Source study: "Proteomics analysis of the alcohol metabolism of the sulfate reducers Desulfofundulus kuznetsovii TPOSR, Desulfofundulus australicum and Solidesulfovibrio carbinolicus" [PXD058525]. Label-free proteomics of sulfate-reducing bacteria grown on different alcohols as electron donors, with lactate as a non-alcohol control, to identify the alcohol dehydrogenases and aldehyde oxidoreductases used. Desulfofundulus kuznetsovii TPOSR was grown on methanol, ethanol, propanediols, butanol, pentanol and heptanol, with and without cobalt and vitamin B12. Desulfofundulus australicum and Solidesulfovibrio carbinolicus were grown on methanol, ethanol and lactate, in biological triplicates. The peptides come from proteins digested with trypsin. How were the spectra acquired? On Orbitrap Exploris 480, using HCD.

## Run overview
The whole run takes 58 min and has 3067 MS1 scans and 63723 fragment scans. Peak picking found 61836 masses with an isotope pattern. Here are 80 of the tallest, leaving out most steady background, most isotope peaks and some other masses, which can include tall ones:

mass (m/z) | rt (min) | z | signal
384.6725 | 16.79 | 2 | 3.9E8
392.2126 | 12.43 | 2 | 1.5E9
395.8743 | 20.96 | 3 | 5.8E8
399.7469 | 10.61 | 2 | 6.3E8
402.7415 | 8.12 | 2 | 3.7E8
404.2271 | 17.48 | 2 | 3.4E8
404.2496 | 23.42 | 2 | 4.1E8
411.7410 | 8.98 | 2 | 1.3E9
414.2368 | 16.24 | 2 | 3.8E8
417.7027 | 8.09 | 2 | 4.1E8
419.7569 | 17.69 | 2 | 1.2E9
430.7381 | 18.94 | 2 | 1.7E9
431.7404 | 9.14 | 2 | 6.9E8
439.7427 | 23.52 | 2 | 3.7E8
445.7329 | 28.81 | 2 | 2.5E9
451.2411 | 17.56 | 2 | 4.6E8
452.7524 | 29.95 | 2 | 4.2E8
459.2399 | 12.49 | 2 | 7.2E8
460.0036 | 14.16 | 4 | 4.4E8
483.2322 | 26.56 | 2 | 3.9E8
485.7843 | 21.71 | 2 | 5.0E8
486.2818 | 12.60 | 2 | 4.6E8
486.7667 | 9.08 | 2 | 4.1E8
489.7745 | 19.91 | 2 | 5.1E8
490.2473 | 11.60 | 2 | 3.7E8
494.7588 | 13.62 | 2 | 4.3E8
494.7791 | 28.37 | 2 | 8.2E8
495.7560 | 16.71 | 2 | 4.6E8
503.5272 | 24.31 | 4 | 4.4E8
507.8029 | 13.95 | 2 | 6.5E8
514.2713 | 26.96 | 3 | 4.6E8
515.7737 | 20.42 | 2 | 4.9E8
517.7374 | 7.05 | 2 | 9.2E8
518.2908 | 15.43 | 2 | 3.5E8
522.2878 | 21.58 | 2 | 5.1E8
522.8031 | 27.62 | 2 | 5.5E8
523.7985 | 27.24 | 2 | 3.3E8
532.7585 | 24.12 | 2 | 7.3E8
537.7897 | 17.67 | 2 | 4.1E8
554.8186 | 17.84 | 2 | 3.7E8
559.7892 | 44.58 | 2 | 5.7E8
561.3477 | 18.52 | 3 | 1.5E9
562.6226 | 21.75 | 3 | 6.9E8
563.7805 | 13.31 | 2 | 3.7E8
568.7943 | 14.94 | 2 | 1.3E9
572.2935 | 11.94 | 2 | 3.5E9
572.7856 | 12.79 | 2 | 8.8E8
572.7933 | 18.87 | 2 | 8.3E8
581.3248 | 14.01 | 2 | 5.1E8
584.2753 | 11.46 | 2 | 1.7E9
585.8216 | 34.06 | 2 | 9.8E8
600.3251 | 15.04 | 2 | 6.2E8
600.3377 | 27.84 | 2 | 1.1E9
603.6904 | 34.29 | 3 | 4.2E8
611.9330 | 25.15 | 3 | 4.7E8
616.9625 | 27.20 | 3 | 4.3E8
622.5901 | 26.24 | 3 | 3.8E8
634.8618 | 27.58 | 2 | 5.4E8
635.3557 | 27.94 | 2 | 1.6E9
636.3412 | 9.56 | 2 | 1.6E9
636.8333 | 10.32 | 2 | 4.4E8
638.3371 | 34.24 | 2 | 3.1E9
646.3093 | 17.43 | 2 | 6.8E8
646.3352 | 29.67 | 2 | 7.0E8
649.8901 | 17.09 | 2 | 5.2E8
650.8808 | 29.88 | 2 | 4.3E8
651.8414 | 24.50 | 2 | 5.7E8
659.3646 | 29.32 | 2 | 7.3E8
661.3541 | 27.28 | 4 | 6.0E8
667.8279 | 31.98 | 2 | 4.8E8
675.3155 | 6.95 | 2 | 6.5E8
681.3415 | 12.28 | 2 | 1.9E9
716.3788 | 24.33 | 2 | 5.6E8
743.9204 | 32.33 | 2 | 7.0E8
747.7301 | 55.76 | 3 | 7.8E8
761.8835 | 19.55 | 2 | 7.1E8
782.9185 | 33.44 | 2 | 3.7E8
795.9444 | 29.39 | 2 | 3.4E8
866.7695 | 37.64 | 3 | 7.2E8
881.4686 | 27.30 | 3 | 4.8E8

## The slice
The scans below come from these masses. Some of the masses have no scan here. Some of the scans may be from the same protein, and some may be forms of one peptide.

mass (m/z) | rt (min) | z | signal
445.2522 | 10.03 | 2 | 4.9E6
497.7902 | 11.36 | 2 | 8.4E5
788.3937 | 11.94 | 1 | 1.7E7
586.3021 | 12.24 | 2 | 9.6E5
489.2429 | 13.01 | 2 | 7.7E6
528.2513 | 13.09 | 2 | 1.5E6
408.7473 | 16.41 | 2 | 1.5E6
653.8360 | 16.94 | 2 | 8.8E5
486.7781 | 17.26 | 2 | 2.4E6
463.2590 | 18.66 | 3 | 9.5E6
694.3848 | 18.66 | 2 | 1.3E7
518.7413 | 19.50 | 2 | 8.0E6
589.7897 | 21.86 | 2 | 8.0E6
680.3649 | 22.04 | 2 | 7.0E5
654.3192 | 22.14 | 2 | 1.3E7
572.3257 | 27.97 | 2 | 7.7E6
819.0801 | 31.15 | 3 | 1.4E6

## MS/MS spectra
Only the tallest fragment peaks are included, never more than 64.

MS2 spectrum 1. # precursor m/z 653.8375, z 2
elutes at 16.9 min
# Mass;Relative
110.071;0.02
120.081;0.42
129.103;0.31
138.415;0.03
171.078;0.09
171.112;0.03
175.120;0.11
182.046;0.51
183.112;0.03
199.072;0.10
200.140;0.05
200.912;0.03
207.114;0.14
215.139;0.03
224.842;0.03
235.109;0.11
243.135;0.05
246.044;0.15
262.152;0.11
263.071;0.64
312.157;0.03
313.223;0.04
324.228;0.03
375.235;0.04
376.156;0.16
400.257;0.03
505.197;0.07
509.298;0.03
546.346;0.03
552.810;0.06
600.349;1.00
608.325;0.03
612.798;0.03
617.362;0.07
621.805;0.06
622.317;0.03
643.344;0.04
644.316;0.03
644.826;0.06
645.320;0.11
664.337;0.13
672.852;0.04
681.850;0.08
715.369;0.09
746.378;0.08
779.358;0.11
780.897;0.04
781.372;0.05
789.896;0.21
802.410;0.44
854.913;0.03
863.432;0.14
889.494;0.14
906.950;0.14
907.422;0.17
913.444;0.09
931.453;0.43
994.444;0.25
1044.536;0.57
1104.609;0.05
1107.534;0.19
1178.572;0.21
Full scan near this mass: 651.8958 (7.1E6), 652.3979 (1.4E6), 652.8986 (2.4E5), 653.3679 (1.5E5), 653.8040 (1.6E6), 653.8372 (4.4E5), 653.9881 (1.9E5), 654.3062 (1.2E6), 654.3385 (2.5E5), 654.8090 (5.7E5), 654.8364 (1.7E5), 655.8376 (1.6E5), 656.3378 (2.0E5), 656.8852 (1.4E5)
Fragment annotation: 994.444 = y9; 1178.572 = y11; 1107.534 = y10; 907.422 = y8; 664.337 = y6; 175.120 = y1; 779.358 = y7; 645.320 = prec-NH3^2; 644.826 = prec-H2O^2; 200.140 = b2; 313.223 = b3; 643.344 = b6; 183.112 = b2-NH3; 400.257 = b4
Proposed peptide: KALSQDGGMIMR
Chance of being right: 99%
Next best: -
From: Uncharacterized protein (C3Y92_02965, A0A4P6HIB1, Solidesulfovibrio carbinolicus)
Likely co-fragmented peptide: DM[Oxidation]LESDPQISR, 2+, precursor 653.80. Ions: 262.152 = y2; 263.071 = b2; 375.235 = y3; 376.156 = b3; 505.197 = b4; 600.349 = y5; 802.410 = y7; 931.453 = y8; 1044.536 = y9

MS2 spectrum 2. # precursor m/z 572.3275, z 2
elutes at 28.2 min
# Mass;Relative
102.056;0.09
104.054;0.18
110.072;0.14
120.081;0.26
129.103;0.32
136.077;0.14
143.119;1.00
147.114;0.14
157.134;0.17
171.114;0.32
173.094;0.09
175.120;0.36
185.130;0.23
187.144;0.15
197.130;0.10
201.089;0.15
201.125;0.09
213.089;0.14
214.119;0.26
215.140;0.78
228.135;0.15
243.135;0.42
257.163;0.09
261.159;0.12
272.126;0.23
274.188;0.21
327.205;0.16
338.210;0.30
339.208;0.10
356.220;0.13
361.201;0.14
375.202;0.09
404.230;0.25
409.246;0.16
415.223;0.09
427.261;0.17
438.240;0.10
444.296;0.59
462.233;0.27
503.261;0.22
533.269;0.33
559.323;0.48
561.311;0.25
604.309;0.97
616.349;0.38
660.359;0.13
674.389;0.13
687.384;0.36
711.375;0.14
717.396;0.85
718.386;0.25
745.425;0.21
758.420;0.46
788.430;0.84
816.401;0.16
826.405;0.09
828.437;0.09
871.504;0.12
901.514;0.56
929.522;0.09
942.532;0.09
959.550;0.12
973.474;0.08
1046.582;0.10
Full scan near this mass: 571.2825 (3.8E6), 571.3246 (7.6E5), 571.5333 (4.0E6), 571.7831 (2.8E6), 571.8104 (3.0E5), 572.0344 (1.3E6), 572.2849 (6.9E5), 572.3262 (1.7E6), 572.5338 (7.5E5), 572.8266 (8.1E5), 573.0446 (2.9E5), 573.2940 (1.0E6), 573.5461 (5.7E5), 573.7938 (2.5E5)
Fragment annotation: 604.309 = y6; 717.396 = y7; 788.430 = y8; 215.140 = a2; 901.514 = y9; 243.135 = b2; 175.120 = y1; 533.269 = y5; 338.210 = b3-H2O; 404.230 = y4; 272.126 = internal-AEA; 427.261 = b4; 409.246 = b4-H2O; 356.220 = b3; 102.056 = a1
Proposed peptide: EILALAEASAR
Chance of being right: 99%
Next best: -
From: Chemotaxis protein (C3Y92_16585, A0A4P6HNF8, Solidesulfovibrio carbinolicus)

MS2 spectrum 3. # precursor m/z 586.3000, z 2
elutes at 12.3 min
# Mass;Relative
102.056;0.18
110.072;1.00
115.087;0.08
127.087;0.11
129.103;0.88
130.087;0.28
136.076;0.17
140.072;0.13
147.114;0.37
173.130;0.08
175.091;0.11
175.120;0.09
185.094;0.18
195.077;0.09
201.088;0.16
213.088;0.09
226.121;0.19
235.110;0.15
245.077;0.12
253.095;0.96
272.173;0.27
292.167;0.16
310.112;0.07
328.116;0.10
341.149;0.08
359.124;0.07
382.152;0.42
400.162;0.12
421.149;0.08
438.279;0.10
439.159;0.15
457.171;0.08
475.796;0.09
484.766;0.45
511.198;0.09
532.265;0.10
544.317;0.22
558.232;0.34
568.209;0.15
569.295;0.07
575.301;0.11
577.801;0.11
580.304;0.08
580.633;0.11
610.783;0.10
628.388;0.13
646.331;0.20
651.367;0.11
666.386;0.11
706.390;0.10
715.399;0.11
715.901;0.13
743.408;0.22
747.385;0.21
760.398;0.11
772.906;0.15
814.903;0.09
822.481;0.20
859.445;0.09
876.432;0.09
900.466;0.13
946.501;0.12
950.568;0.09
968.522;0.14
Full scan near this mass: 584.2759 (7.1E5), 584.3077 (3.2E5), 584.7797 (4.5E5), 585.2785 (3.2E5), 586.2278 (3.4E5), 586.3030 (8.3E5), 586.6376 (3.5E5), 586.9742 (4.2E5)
Fragment annotation: none made
Proposed peptide: no confident match

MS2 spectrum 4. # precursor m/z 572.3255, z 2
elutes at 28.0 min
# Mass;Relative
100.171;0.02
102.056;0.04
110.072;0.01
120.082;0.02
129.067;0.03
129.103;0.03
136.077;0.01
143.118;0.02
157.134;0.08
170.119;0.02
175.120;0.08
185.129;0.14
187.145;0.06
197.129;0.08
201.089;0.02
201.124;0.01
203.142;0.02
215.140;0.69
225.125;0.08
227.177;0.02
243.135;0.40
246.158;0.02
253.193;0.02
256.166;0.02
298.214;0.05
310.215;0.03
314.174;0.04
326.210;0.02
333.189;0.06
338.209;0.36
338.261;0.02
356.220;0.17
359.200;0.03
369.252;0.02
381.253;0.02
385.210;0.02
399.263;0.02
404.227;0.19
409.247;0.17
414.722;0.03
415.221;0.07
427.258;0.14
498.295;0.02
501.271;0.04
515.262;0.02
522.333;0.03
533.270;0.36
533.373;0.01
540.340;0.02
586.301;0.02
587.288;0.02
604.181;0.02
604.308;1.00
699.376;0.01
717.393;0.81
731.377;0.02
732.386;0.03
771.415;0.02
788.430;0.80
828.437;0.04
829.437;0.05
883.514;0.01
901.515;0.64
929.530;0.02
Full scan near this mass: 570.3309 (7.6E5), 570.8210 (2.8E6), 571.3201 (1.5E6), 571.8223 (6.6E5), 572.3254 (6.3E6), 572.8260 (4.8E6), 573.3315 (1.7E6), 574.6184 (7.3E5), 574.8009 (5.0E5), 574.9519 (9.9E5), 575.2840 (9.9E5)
Same precursor as scan 2 and at about the same time. Recurring here: scan 2's b4, y1, y4, y5, y6, y7, y8 and y9.
Fragment annotation: 604.308 = y6; 717.393 = y7; 788.430 = y8; 215.140 = a2; 901.515 = y9; 243.135 = b2; 533.270 = y5; 338.209 = b3-H2O; 404.227 = y4; 356.220 = b3; 409.247 = b4-H2O; 185.129 = internal-LA; 427.258 = b4; 157.134 = internal-LA-CO; 175.120 = y1; 225.125 = b2-H2O; 333.189 = y3; 298.214 = internal-ILA; 314.174 = internal-LAE; 102.056 = a1; 359.200 = y7^2; 522.333 = b5-H2O; 227.177 = internal-IL; 399.263 = a4; 201.089 = internal-AE; 369.252 = internal-LALA; 246.158 = y2; 540.340 = b5; 586.301 = y6-H2O; 515.262 = y5-H2O; 385.210 = internal-ALAE; 256.166 = internal-ALA; 699.376 = y7-H2O
Proposed peptide: EILALAEASAR
Chance of being right: 99%
Next best: -
From: Chemotaxis protein (C3Y92_16585, A0A4P6HNF8, Solidesulfovibrio carbinolicus)

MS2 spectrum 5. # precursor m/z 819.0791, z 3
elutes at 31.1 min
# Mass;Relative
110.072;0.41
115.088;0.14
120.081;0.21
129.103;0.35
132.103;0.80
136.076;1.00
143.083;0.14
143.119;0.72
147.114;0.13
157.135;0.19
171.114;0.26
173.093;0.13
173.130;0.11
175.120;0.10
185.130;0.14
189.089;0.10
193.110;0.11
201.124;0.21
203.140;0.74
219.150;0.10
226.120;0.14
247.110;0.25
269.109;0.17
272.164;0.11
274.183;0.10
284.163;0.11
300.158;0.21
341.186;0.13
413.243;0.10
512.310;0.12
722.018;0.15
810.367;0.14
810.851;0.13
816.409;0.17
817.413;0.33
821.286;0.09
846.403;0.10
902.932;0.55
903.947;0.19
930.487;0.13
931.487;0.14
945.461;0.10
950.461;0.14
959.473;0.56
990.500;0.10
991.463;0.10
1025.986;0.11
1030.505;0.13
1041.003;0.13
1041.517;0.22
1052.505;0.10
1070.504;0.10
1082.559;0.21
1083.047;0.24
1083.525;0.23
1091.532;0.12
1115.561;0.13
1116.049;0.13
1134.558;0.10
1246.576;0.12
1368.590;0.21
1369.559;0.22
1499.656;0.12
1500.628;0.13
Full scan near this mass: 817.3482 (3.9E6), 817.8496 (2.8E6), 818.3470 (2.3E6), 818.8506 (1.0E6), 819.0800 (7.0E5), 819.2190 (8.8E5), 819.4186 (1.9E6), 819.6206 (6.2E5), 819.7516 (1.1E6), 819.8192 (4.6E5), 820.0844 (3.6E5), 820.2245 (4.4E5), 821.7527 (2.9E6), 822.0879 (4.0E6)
Fragment annotation: none made
Proposed peptide: no peptide assigned

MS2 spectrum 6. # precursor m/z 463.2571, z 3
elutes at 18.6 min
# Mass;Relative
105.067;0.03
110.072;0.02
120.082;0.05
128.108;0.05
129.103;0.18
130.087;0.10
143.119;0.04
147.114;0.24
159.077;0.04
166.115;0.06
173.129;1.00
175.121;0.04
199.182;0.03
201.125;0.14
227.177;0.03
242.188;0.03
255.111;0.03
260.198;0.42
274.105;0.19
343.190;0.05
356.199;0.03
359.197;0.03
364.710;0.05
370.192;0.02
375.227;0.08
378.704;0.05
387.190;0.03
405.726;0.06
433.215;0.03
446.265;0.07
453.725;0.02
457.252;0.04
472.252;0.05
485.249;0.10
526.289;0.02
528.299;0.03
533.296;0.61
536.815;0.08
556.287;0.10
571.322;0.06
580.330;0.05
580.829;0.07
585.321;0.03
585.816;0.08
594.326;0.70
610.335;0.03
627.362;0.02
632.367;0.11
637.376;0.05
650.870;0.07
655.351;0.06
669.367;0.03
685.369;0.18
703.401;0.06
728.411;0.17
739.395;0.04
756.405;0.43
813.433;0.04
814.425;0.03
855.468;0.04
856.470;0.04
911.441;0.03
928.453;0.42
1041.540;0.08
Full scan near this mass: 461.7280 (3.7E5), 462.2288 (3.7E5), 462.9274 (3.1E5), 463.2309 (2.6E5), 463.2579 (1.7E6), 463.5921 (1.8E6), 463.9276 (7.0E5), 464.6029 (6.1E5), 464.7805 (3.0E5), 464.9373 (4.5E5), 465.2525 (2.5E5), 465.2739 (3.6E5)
Fragment annotation: 173.129 = a2; 594.326 = y11^2; 533.296 = y5; 756.405 = b7; 260.198 = y2; 147.114 = y1; 274.105 = internal-SAD; 685.369 = b6; 129.103 = y1-H2O; 728.411 = a7; 201.125 = b2; 632.367 = y6; 130.087 = y1-NH3; 485.249 = internal-DRVN; 375.227 = y3; 585.816 = y11-NH3^2; 536.815 = y10^2; 446.265 = y4; 650.870 = y12^2; 571.322 = b5; 703.401 = y7; 472.252 = b4; 378.704 = b7^2; 343.190 = b6^2; 457.252 = prec-H2O^3; 159.077 = internal-SA; 856.470 = b8 13C; 855.468 = b8; 242.188 = y2-H2O; 528.299 = y10-NH3^2; 387.190 = internal-SADL; 585.321 = y11-H2O^2; 370.192 = b7-NH3^2
Proposed peptide: SIDRVNAVSADLK
Chance of being right: 99%
Next best: -
From: Chemotaxis protein (C3Y92_16585, A0A4P6HNF8, Solidesulfovibrio carbinolicus)

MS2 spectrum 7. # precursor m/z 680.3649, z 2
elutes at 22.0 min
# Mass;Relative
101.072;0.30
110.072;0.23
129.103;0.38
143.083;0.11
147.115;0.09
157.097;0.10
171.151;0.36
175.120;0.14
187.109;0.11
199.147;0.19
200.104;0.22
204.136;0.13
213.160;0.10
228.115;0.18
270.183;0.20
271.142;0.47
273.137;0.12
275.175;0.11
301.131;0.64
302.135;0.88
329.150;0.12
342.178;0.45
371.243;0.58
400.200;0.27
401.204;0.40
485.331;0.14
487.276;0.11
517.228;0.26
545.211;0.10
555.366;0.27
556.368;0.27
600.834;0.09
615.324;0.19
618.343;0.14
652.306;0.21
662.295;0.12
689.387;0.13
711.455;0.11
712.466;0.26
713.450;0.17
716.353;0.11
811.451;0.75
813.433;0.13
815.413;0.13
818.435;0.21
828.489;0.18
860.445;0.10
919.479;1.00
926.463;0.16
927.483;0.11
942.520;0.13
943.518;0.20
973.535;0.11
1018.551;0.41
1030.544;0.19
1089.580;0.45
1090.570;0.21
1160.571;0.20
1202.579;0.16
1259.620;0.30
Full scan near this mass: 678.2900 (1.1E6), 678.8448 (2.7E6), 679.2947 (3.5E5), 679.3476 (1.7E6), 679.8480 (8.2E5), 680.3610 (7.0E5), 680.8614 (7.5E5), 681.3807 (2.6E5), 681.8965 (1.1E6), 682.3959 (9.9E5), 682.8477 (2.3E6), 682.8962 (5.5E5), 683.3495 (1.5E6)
Fragment annotation: 919.479 = y9; 302.135 = internal-TEA; 271.142 = b3; 1089.580 = y11; 342.178 = b4; 1018.551 = y10; 401.204 = y8-NH3^2; 129.103 = y1-H2O; 101.072 = Imm-Q; 818.435 = y8; 618.343 = y6; 689.387 = y7; 204.136 = y2; 143.083 = b2; 187.109 = y2-NH3; 275.175 = y3; 147.115 = y1
Proposed peptide: AAQAVTEATELAGK
Chance of being right: 99%
Next best: -
From: Chemotaxis protein (C3Y92_16585, A0A4P6HNF8, Solidesulfovibrio carbinolicus)

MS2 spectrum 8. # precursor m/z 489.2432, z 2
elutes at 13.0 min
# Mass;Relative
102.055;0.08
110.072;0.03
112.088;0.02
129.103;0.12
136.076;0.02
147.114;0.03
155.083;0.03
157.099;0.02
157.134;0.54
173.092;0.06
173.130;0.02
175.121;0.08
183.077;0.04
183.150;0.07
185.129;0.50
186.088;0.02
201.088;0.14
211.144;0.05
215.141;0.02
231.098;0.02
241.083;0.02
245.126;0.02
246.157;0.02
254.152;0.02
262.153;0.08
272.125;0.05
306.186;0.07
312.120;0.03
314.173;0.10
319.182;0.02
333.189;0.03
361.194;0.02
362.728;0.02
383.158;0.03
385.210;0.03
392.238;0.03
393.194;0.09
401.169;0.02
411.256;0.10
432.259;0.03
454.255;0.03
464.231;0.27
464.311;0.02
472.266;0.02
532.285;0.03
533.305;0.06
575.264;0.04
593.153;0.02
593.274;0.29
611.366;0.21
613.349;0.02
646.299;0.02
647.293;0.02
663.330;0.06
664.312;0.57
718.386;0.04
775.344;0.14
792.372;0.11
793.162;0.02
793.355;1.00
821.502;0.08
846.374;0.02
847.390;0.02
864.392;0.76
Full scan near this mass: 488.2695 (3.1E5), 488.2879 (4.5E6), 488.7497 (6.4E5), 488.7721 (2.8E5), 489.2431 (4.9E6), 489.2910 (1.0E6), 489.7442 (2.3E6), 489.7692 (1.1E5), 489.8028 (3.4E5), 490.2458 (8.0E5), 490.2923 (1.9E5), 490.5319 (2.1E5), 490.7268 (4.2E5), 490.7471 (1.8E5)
Fragment annotation: 793.355 = y7; 864.392 = y8; 664.312 = y6; 157.134 = a2; 185.129 = b2; 593.274 = y5; 464.231 = y4; 775.344 = y7-H2O; 201.088 = internal-AE; 314.173 = b3; 393.194 = y3; 262.153 = y2; 102.055 = Imm-E; 175.121 = y1; 173.092 = internal-AE-CO; 272.125 = internal-AEA; 183.077 = internal-AE-H2O; 575.264 = y5-H2O; 385.210 = b4; 401.169 = internal-AEAE; 646.299 = y6-H2O; 245.126 = y2-NH3; 112.088 = Imm-R-NH3
Proposed peptide: IAEAEAMSR
Chance of being right: 99%
Next best: -
From: Chemotaxis protein (C3Y92_16585, A0A4P6HNF8, Solidesulfovibrio carbinolicus)

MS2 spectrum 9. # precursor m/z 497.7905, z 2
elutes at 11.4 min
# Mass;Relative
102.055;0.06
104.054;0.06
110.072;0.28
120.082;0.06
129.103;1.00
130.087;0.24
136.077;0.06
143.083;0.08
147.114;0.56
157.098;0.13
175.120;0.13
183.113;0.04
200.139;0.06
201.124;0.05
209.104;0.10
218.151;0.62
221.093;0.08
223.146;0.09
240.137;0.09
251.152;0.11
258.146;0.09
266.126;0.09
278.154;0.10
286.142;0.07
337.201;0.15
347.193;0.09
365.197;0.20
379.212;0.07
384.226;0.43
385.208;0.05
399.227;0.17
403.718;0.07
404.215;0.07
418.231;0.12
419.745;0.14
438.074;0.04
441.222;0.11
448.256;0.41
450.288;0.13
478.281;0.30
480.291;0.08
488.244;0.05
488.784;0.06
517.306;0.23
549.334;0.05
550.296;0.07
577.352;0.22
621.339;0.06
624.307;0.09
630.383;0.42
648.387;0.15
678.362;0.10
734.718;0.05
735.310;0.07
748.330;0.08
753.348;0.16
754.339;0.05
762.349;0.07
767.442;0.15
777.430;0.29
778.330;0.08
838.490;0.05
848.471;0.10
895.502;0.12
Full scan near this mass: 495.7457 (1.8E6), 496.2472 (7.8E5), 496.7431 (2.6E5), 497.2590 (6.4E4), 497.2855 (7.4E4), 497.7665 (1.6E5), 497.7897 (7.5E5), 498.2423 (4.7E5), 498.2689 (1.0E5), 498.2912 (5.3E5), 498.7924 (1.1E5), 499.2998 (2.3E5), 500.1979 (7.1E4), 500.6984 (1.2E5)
Fragment annotation: 129.103 = a2; 218.151 = y2; 147.114 = y1; 384.226 = y7^2; 630.383 = y6; 448.256 = y9^2; 478.281 = b5; 777.430 = b8; 110.072 = Imm-H; 130.087 = y1-NH3; 517.306 = y5; 577.352 = b6; 365.197 = b4; 767.442 = y7; 337.201 = a4; 648.387 = b7; 419.745 = y8^2; 450.288 = a5; 157.098 = b2; 418.231 = y4; 895.502 = y9; 251.152 = internal-HL; 209.104 = internal-AH; 848.471 = b9; 266.126 = internal-GAH; 347.193 = y3; 379.212 = internal-GAHL; 200.139 = a3; 102.055 = Imm-E; 488.784 = prec-H2O^2; 838.490 = y8; 201.124 = y2-NH3
Proposed peptide: VGAHLVAEAK
Chance of being right: 99%
Next best: -
From: Phosphatase (C3Y92_16890, A0A4P6HTN7, Solidesulfovibrio carbinolicus)

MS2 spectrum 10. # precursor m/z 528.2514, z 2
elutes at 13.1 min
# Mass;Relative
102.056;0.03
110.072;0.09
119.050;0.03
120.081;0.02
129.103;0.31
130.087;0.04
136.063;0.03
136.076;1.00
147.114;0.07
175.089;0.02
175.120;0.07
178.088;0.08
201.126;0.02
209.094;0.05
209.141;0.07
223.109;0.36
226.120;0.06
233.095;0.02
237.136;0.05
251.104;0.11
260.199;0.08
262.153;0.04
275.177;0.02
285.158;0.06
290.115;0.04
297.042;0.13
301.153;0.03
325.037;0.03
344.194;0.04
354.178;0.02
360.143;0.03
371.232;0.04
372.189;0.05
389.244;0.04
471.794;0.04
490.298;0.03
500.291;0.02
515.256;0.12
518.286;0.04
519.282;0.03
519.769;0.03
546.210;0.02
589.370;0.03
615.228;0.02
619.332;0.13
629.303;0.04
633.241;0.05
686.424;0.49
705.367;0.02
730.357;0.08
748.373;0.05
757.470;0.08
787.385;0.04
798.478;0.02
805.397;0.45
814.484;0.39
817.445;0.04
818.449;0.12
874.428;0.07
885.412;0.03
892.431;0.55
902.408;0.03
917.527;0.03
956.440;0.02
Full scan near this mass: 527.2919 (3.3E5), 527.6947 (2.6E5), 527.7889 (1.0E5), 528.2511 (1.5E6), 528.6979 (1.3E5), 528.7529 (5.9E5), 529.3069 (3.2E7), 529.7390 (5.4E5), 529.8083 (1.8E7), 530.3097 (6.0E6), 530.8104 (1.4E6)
Fragment annotation: 136.076 = Imm-Y; 892.431 = y8; 805.397 = y7; 223.109 = a2; 129.103 = y1-H2O; 619.332 = y5; 251.104 = b2; 730.357 = y6-H2O; 260.199 = y2; 147.114 = y1; 874.428 = y8-H2O; 748.373 = y6; 518.286 = y4; 130.087 = y1-NH3; 787.385 = y7-H2O; 371.232 = y3-H2O; 290.115 = b3-H2O; 389.244 = y3; 102.056 = Imm-E; 360.143 = internal-ETE; 233.095 = b2-H2O
Proposed peptide: YSGETEELK
Chance of being right: 99%
Next best: -
From: Chemotaxis protein (C3Y92_16585, A0A4P6HNF8, Solidesulfovibrio carbinolicus)

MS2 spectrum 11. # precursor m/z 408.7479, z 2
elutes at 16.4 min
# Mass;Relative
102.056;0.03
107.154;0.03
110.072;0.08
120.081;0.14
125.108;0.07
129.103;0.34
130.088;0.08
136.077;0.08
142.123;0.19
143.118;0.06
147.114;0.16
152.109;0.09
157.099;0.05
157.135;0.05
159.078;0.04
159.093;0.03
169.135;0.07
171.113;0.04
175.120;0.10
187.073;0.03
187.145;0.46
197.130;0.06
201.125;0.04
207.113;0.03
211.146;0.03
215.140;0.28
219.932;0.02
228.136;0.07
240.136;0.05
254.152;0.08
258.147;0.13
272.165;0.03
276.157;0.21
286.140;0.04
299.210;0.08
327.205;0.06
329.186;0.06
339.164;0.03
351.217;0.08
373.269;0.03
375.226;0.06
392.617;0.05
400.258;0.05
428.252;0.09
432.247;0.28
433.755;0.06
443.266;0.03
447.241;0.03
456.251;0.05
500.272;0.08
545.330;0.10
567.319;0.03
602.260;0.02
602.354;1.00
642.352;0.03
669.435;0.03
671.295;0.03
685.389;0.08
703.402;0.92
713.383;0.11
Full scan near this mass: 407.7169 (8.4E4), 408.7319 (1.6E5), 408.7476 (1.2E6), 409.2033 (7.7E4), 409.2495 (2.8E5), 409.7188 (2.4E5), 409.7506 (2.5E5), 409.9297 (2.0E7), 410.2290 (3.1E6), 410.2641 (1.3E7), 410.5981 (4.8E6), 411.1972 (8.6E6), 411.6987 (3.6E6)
Fragment annotation: 602.354 = y6; 703.402 = y7; 187.145 = a2; 129.103 = y1-H2O; 215.140 = b2; 432.247 = y4; 276.157 = y2; 147.114 = y1; 258.147 = y2-H2O; 545.330 = y5; 685.389 = y7-H2O; 130.088 = y1-NH3; 254.152 = b3-H2O; 228.136 = internal-GLG; 327.205 = internal-GLGV; 143.118 = internal-GL-CO; 375.226 = y3; 329.186 = internal-TGLG; 197.130 = b2-H2O; 157.099 = internal-GV; 171.113 = internal-GL; 159.078 = internal-TG; 286.140 = internal-GVE; 272.165 = b3; 102.056 = Imm-E
Proposed peptide: LTGLGVEK
Chance of being right: 99%
Next best: -
From: Glutamate racemase (C3Y92_06665, A0A4P6HIF9, Solidesulfovibrio carbinolicus)

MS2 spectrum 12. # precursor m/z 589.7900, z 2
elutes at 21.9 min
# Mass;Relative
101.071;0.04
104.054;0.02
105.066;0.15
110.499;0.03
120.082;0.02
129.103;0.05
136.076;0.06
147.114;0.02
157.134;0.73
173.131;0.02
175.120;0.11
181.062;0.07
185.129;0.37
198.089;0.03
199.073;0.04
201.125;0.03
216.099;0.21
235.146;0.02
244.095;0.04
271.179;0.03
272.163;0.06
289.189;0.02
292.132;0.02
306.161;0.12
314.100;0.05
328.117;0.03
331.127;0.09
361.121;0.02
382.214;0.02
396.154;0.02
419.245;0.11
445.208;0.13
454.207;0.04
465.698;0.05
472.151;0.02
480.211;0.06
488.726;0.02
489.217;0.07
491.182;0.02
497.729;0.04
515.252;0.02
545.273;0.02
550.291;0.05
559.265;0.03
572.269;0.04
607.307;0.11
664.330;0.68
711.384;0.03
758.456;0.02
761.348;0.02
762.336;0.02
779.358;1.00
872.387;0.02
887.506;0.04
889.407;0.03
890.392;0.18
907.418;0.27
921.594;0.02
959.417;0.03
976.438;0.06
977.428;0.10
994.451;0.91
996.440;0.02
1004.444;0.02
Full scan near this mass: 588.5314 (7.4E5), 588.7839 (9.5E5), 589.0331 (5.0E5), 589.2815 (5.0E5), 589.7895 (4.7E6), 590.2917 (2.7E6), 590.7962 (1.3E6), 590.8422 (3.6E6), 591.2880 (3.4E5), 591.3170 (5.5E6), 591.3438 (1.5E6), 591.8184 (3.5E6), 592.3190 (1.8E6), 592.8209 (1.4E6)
Against scan 1, the neutral mass is about 128.10 Da lighter. The peaks in common include that scan's y1, y6, y7, y8 and y9. Shifted by that mass: that scan's b3 to 185.129 (b2 here), b4 to 272.163 (b3 here), b6 to 515.252 (b5 here).
Fragment annotation: 779.358 = y7; 994.451 = y9; 157.134 = a2; 664.330 = y6; 185.129 = b2; 907.418 = y8; 216.099 = internal-SQ; 890.392 = y8-NH3; 445.208 = y8-H2O^2; 306.161 = y2; 175.120 = y1; 607.307 = y5; 419.245 = y3; 977.428 = y9-NH3; 331.127 = internal-SQD; 489.217 = y9-NH3^2; 976.438 = y9-H2O; 272.163 = b3; 550.291 = y4; 101.071 = Imm-Q; 572.269 = b6; 497.729 = y9^2; 454.207 = y8^2; 244.095 = internal-QD; 198.089 = internal-SQ-H2O; 201.125 = internal-LS; 889.407 = y8-H2O; 104.054 = Imm-M; 545.273 = y10-H2O^2; 173.131 = internal-LS-CO; 761.348 = y7-H2O; 382.214 = b4-H2O; 762.336 = y7-NH3; 515.252 = b5; 488.726 = y9-H2O^2; 361.121 = internal-DGGM
Proposed peptide: ALSQDGGMIMR
Chance of being right: 99%
Next best: -
From: Uncharacterized protein (C3Y92_02965, A0A4P6HIB1, Solidesulfovibrio carbinolicus)

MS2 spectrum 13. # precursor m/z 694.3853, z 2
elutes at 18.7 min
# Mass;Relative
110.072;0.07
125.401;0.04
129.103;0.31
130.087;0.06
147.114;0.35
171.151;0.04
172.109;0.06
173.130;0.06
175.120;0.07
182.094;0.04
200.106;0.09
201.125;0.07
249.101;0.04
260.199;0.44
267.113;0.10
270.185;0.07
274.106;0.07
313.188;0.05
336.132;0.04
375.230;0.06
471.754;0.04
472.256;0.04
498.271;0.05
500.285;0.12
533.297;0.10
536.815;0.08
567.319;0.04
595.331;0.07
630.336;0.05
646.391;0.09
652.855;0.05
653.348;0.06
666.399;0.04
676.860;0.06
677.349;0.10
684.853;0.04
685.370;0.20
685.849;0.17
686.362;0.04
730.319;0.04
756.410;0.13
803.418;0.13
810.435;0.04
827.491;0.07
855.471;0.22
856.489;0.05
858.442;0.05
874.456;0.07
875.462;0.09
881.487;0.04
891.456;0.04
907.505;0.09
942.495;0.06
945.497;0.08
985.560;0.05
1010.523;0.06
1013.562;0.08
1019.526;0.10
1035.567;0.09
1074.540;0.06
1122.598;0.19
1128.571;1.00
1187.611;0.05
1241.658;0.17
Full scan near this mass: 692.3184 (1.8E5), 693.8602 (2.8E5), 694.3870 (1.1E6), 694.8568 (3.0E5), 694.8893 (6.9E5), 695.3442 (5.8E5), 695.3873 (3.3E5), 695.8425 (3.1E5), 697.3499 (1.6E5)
The same neutral mass as scan 6, in a different charge state and at about the same time. The peaks in common include that scan's b6, b7, b8, y1, y2, y3, y5 and y10^2.
Fragment annotation: 1128.571 = b11; 260.199 = y2; 147.114 = y1; 129.103 = y1-H2O; 855.471 = b8; 685.370 = b6; 1241.658 = b12; 756.410 = b7; 533.297 = y5; 536.815 = y10^2; 1013.562 = b10; 201.125 = b2; 274.106 = internal-SAD; 942.495 = b9; 130.087 = y1-NH3; 375.230 = y3; 173.130 = a2; 498.271 = b10-H2O^2; 472.256 = b4; 686.362 = y7-NH3; 471.754 = b9^2
Proposed peptide: SIDRVNAVSADLK
Chance of being right: 99%
Next best: -
From: Chemotaxis protein (C3Y92_16585, A0A4P6HNF8, Solidesulfovibrio carbinolicus)

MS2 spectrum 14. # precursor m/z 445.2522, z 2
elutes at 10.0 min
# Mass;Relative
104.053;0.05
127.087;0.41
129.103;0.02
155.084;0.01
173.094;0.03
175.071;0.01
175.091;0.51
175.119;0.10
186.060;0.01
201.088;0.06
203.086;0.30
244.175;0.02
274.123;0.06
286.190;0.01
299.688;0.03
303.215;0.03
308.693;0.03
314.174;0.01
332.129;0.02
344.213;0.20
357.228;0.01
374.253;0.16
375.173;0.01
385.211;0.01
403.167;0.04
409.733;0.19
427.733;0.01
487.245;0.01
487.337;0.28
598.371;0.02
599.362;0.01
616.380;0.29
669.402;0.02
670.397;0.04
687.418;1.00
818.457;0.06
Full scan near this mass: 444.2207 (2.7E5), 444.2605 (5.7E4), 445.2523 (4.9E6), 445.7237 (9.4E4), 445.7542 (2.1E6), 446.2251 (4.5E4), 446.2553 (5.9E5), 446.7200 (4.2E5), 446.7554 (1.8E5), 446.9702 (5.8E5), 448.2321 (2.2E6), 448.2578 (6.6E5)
Fragment annotation: 687.418 = y6; 175.091 = a2; 203.086 = b2; 616.380 = y5; 487.337 = y4; 344.213 = y6^2; 409.733 = y7^2; 374.253 = y3; 175.119 = y1; 201.088 = internal-AE; 818.457 = y7; 274.123 = b3; 104.053 = Imm-M; 403.167 = b4; 670.397 = y6-NH3; 308.693 = y5^2; 299.688 = y5-H2O^2; 303.215 = y2; 173.094 = internal-AE-CO; 332.129 = internal-MAE; 244.175 = y4^2; 598.371 = y5-H2O; 669.402 = y6-H2O; 385.211 = internal-AEIA; 314.174 = internal-AEI; 375.173 = a4; 286.190 = y2-NH3; 357.228 = y3-NH3
Proposed peptide: AMAEIAKR
Chance of being right: 99%
Next best: -
From: Chemotaxis protein (C3Y92_16585, A0A4P6HNF8, Solidesulfovibrio carbinolicus)

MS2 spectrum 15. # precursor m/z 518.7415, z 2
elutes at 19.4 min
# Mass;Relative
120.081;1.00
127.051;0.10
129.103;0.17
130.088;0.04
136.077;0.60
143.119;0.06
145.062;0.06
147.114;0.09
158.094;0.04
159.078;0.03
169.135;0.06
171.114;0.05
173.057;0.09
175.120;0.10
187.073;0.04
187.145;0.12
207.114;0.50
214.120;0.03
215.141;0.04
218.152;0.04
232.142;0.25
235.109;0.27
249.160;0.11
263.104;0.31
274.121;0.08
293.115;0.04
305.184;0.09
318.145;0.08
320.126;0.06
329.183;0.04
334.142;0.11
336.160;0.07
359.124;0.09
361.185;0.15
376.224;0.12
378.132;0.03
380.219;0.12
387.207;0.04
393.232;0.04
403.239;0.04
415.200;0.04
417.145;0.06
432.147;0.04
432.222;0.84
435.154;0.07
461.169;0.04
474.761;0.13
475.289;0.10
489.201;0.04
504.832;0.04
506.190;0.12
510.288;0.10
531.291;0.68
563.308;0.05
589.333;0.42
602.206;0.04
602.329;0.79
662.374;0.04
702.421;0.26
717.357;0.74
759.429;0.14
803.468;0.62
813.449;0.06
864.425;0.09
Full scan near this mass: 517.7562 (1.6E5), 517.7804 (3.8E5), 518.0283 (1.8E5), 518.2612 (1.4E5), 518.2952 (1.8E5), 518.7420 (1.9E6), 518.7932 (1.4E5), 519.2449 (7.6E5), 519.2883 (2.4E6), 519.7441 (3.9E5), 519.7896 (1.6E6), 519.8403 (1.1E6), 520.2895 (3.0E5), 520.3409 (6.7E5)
Fragment annotation: 120.081 = Imm-F; 432.222 = y4; 602.329 = y6; 717.357 = y7; 531.291 = y5; 263.104 = internal-DF; 232.142 = y2; 361.185 = y3; 506.190 = b5; 334.142 = internal-FDA; 175.120 = y1; 864.425 = y8; 173.057 = b2; 435.154 = b4; 143.119 = internal-AV-CO; 417.145 = b4-H2O; 320.126 = b3; 145.062 = a2; 171.114 = internal-AV; 158.094 = y1-NH3; 415.200 = y4-NH3; 187.073 = internal-DA; 159.078 = internal-DA-CO; 378.132 = internal-DFD
Proposed peptide: GDFDAVAEGR
Chance of being right: 99%
Next best: -
From: Chemotaxis protein (C3Y92_16585, A0A4P6HNF8, Solidesulfovibrio carbinolicus)
Likely co-fragmented peptide: AYTINVASAK, 2+, precursor 519.29. Ions: 147.114 = y1; 218.152 = y2; 235.109 = b2; 305.184 = y3; 376.224 = y4; 475.289 = y5; 589.333 = y6; 702.421 = y7; 803.468 = y8

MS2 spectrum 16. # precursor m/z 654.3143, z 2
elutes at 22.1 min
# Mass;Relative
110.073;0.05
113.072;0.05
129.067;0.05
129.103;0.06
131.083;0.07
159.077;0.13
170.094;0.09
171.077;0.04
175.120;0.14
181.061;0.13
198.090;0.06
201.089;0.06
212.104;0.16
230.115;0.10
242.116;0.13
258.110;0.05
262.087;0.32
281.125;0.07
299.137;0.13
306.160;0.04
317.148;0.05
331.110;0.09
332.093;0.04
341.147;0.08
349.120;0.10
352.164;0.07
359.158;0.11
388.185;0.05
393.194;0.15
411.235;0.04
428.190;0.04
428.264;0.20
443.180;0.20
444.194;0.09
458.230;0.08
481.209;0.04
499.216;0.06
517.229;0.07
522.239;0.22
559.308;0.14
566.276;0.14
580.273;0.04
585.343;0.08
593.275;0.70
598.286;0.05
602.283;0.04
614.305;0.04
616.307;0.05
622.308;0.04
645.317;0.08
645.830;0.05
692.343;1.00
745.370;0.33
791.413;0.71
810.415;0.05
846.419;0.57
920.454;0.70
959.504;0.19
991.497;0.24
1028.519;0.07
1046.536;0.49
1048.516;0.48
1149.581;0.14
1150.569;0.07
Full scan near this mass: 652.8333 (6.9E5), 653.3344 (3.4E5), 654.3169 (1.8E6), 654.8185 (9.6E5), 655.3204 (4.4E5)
Fragment annotation: 692.343 = y6; 791.413 = y7; 593.275 = y5; 920.454 = y8; 1048.516 = y10; 991.497 = y9; 522.239 = y4; 212.104 = internal-TGA-H2O; 393.194 = y3; 175.120 = y1; 566.276 = y11-H2O^2; 159.077 = b2; 242.116 = b3-H2O; 299.137 = b4-H2O; 359.158 = internal-TGAE; 230.115 = internal-TGA; 645.317 = prec-H2O^2; 517.229 = b6; 131.083 = a2; 499.216 = b6-H2O; 201.089 = internal-AE; 598.286 = b7-H2O; 317.148 = b4; 129.067 = internal-GA; 258.110 = internal-GAE; 388.185 = b5; 306.160 = y2
Proposed peptide: ASTGAEVVAESMR
Chance of being right: 90%
Next best: -
From: Chemotaxis protein (C3Y92_16585, A0A4P6HNF8, Solidesulfovibrio carbinolicus)

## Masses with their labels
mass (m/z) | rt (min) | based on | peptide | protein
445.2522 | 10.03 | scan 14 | AMAEIAKR | Chemotaxis protein (A0A4P6HNF8)
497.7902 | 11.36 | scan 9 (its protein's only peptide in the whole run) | VGAHLVAEAK | Phosphatase (A0A4P6HTN7) (rests on one peptide)
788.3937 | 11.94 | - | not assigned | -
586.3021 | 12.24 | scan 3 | not assigned | -
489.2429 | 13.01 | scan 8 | IAEAEAMSR | Chemotaxis protein (A0A4P6HNF8)
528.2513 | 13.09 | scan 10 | YSGETEELK | Chemotaxis protein (A0A4P6HNF8)
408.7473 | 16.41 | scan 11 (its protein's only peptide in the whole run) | LTGLGVEK | Glutamate racemase (A0A4P6HIF9) (rests on one peptide)
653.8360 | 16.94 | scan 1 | KALSQDGGMIMR | Uncharacterized protein (A0A4P6HIB1)
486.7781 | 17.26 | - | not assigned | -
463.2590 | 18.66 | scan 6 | SIDRVNAVSADLK | Chemotaxis protein (A0A4P6HNF8)
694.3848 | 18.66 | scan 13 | SIDRVNAVSADLK | Chemotaxis protein (A0A4P6HNF8)
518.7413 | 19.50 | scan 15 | GDFDAVAEGR | Chemotaxis protein (A0A4P6HNF8)
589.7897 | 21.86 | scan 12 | ALSQDGGMIMR | Uncharacterized protein (A0A4P6HIB1)
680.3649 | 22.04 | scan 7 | AAQAVTEATELAGK | Chemotaxis protein (A0A4P6HNF8)
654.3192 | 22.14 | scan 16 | ASTGAEVVAESMR | Chemotaxis protein (A0A4P6HNF8)
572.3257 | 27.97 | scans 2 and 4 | EILALAEASAR | Chemotaxis protein (A0A4P6HNF8)
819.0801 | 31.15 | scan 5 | not assigned | -

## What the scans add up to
- Scans 1 and 12: 2 peptides of Uncharacterized protein (C3Y92_02965, A0A4P6HIB1, Solidesulfovibrio carbinolicus). These scans cover residues 38-49 of its 102 residues.
- Scans 2, 4, 6, 7, 8, 10, 13, 14, 15 and 16: 8 peptides of Chemotaxis protein (C3Y92_16585, A0A4P6HNF8, Solidesulfovibrio carbinolicus). These scans cover residues 322-340, 354-362, 383-390, 467-492, 582-595 and 602-612 of its 676 residues.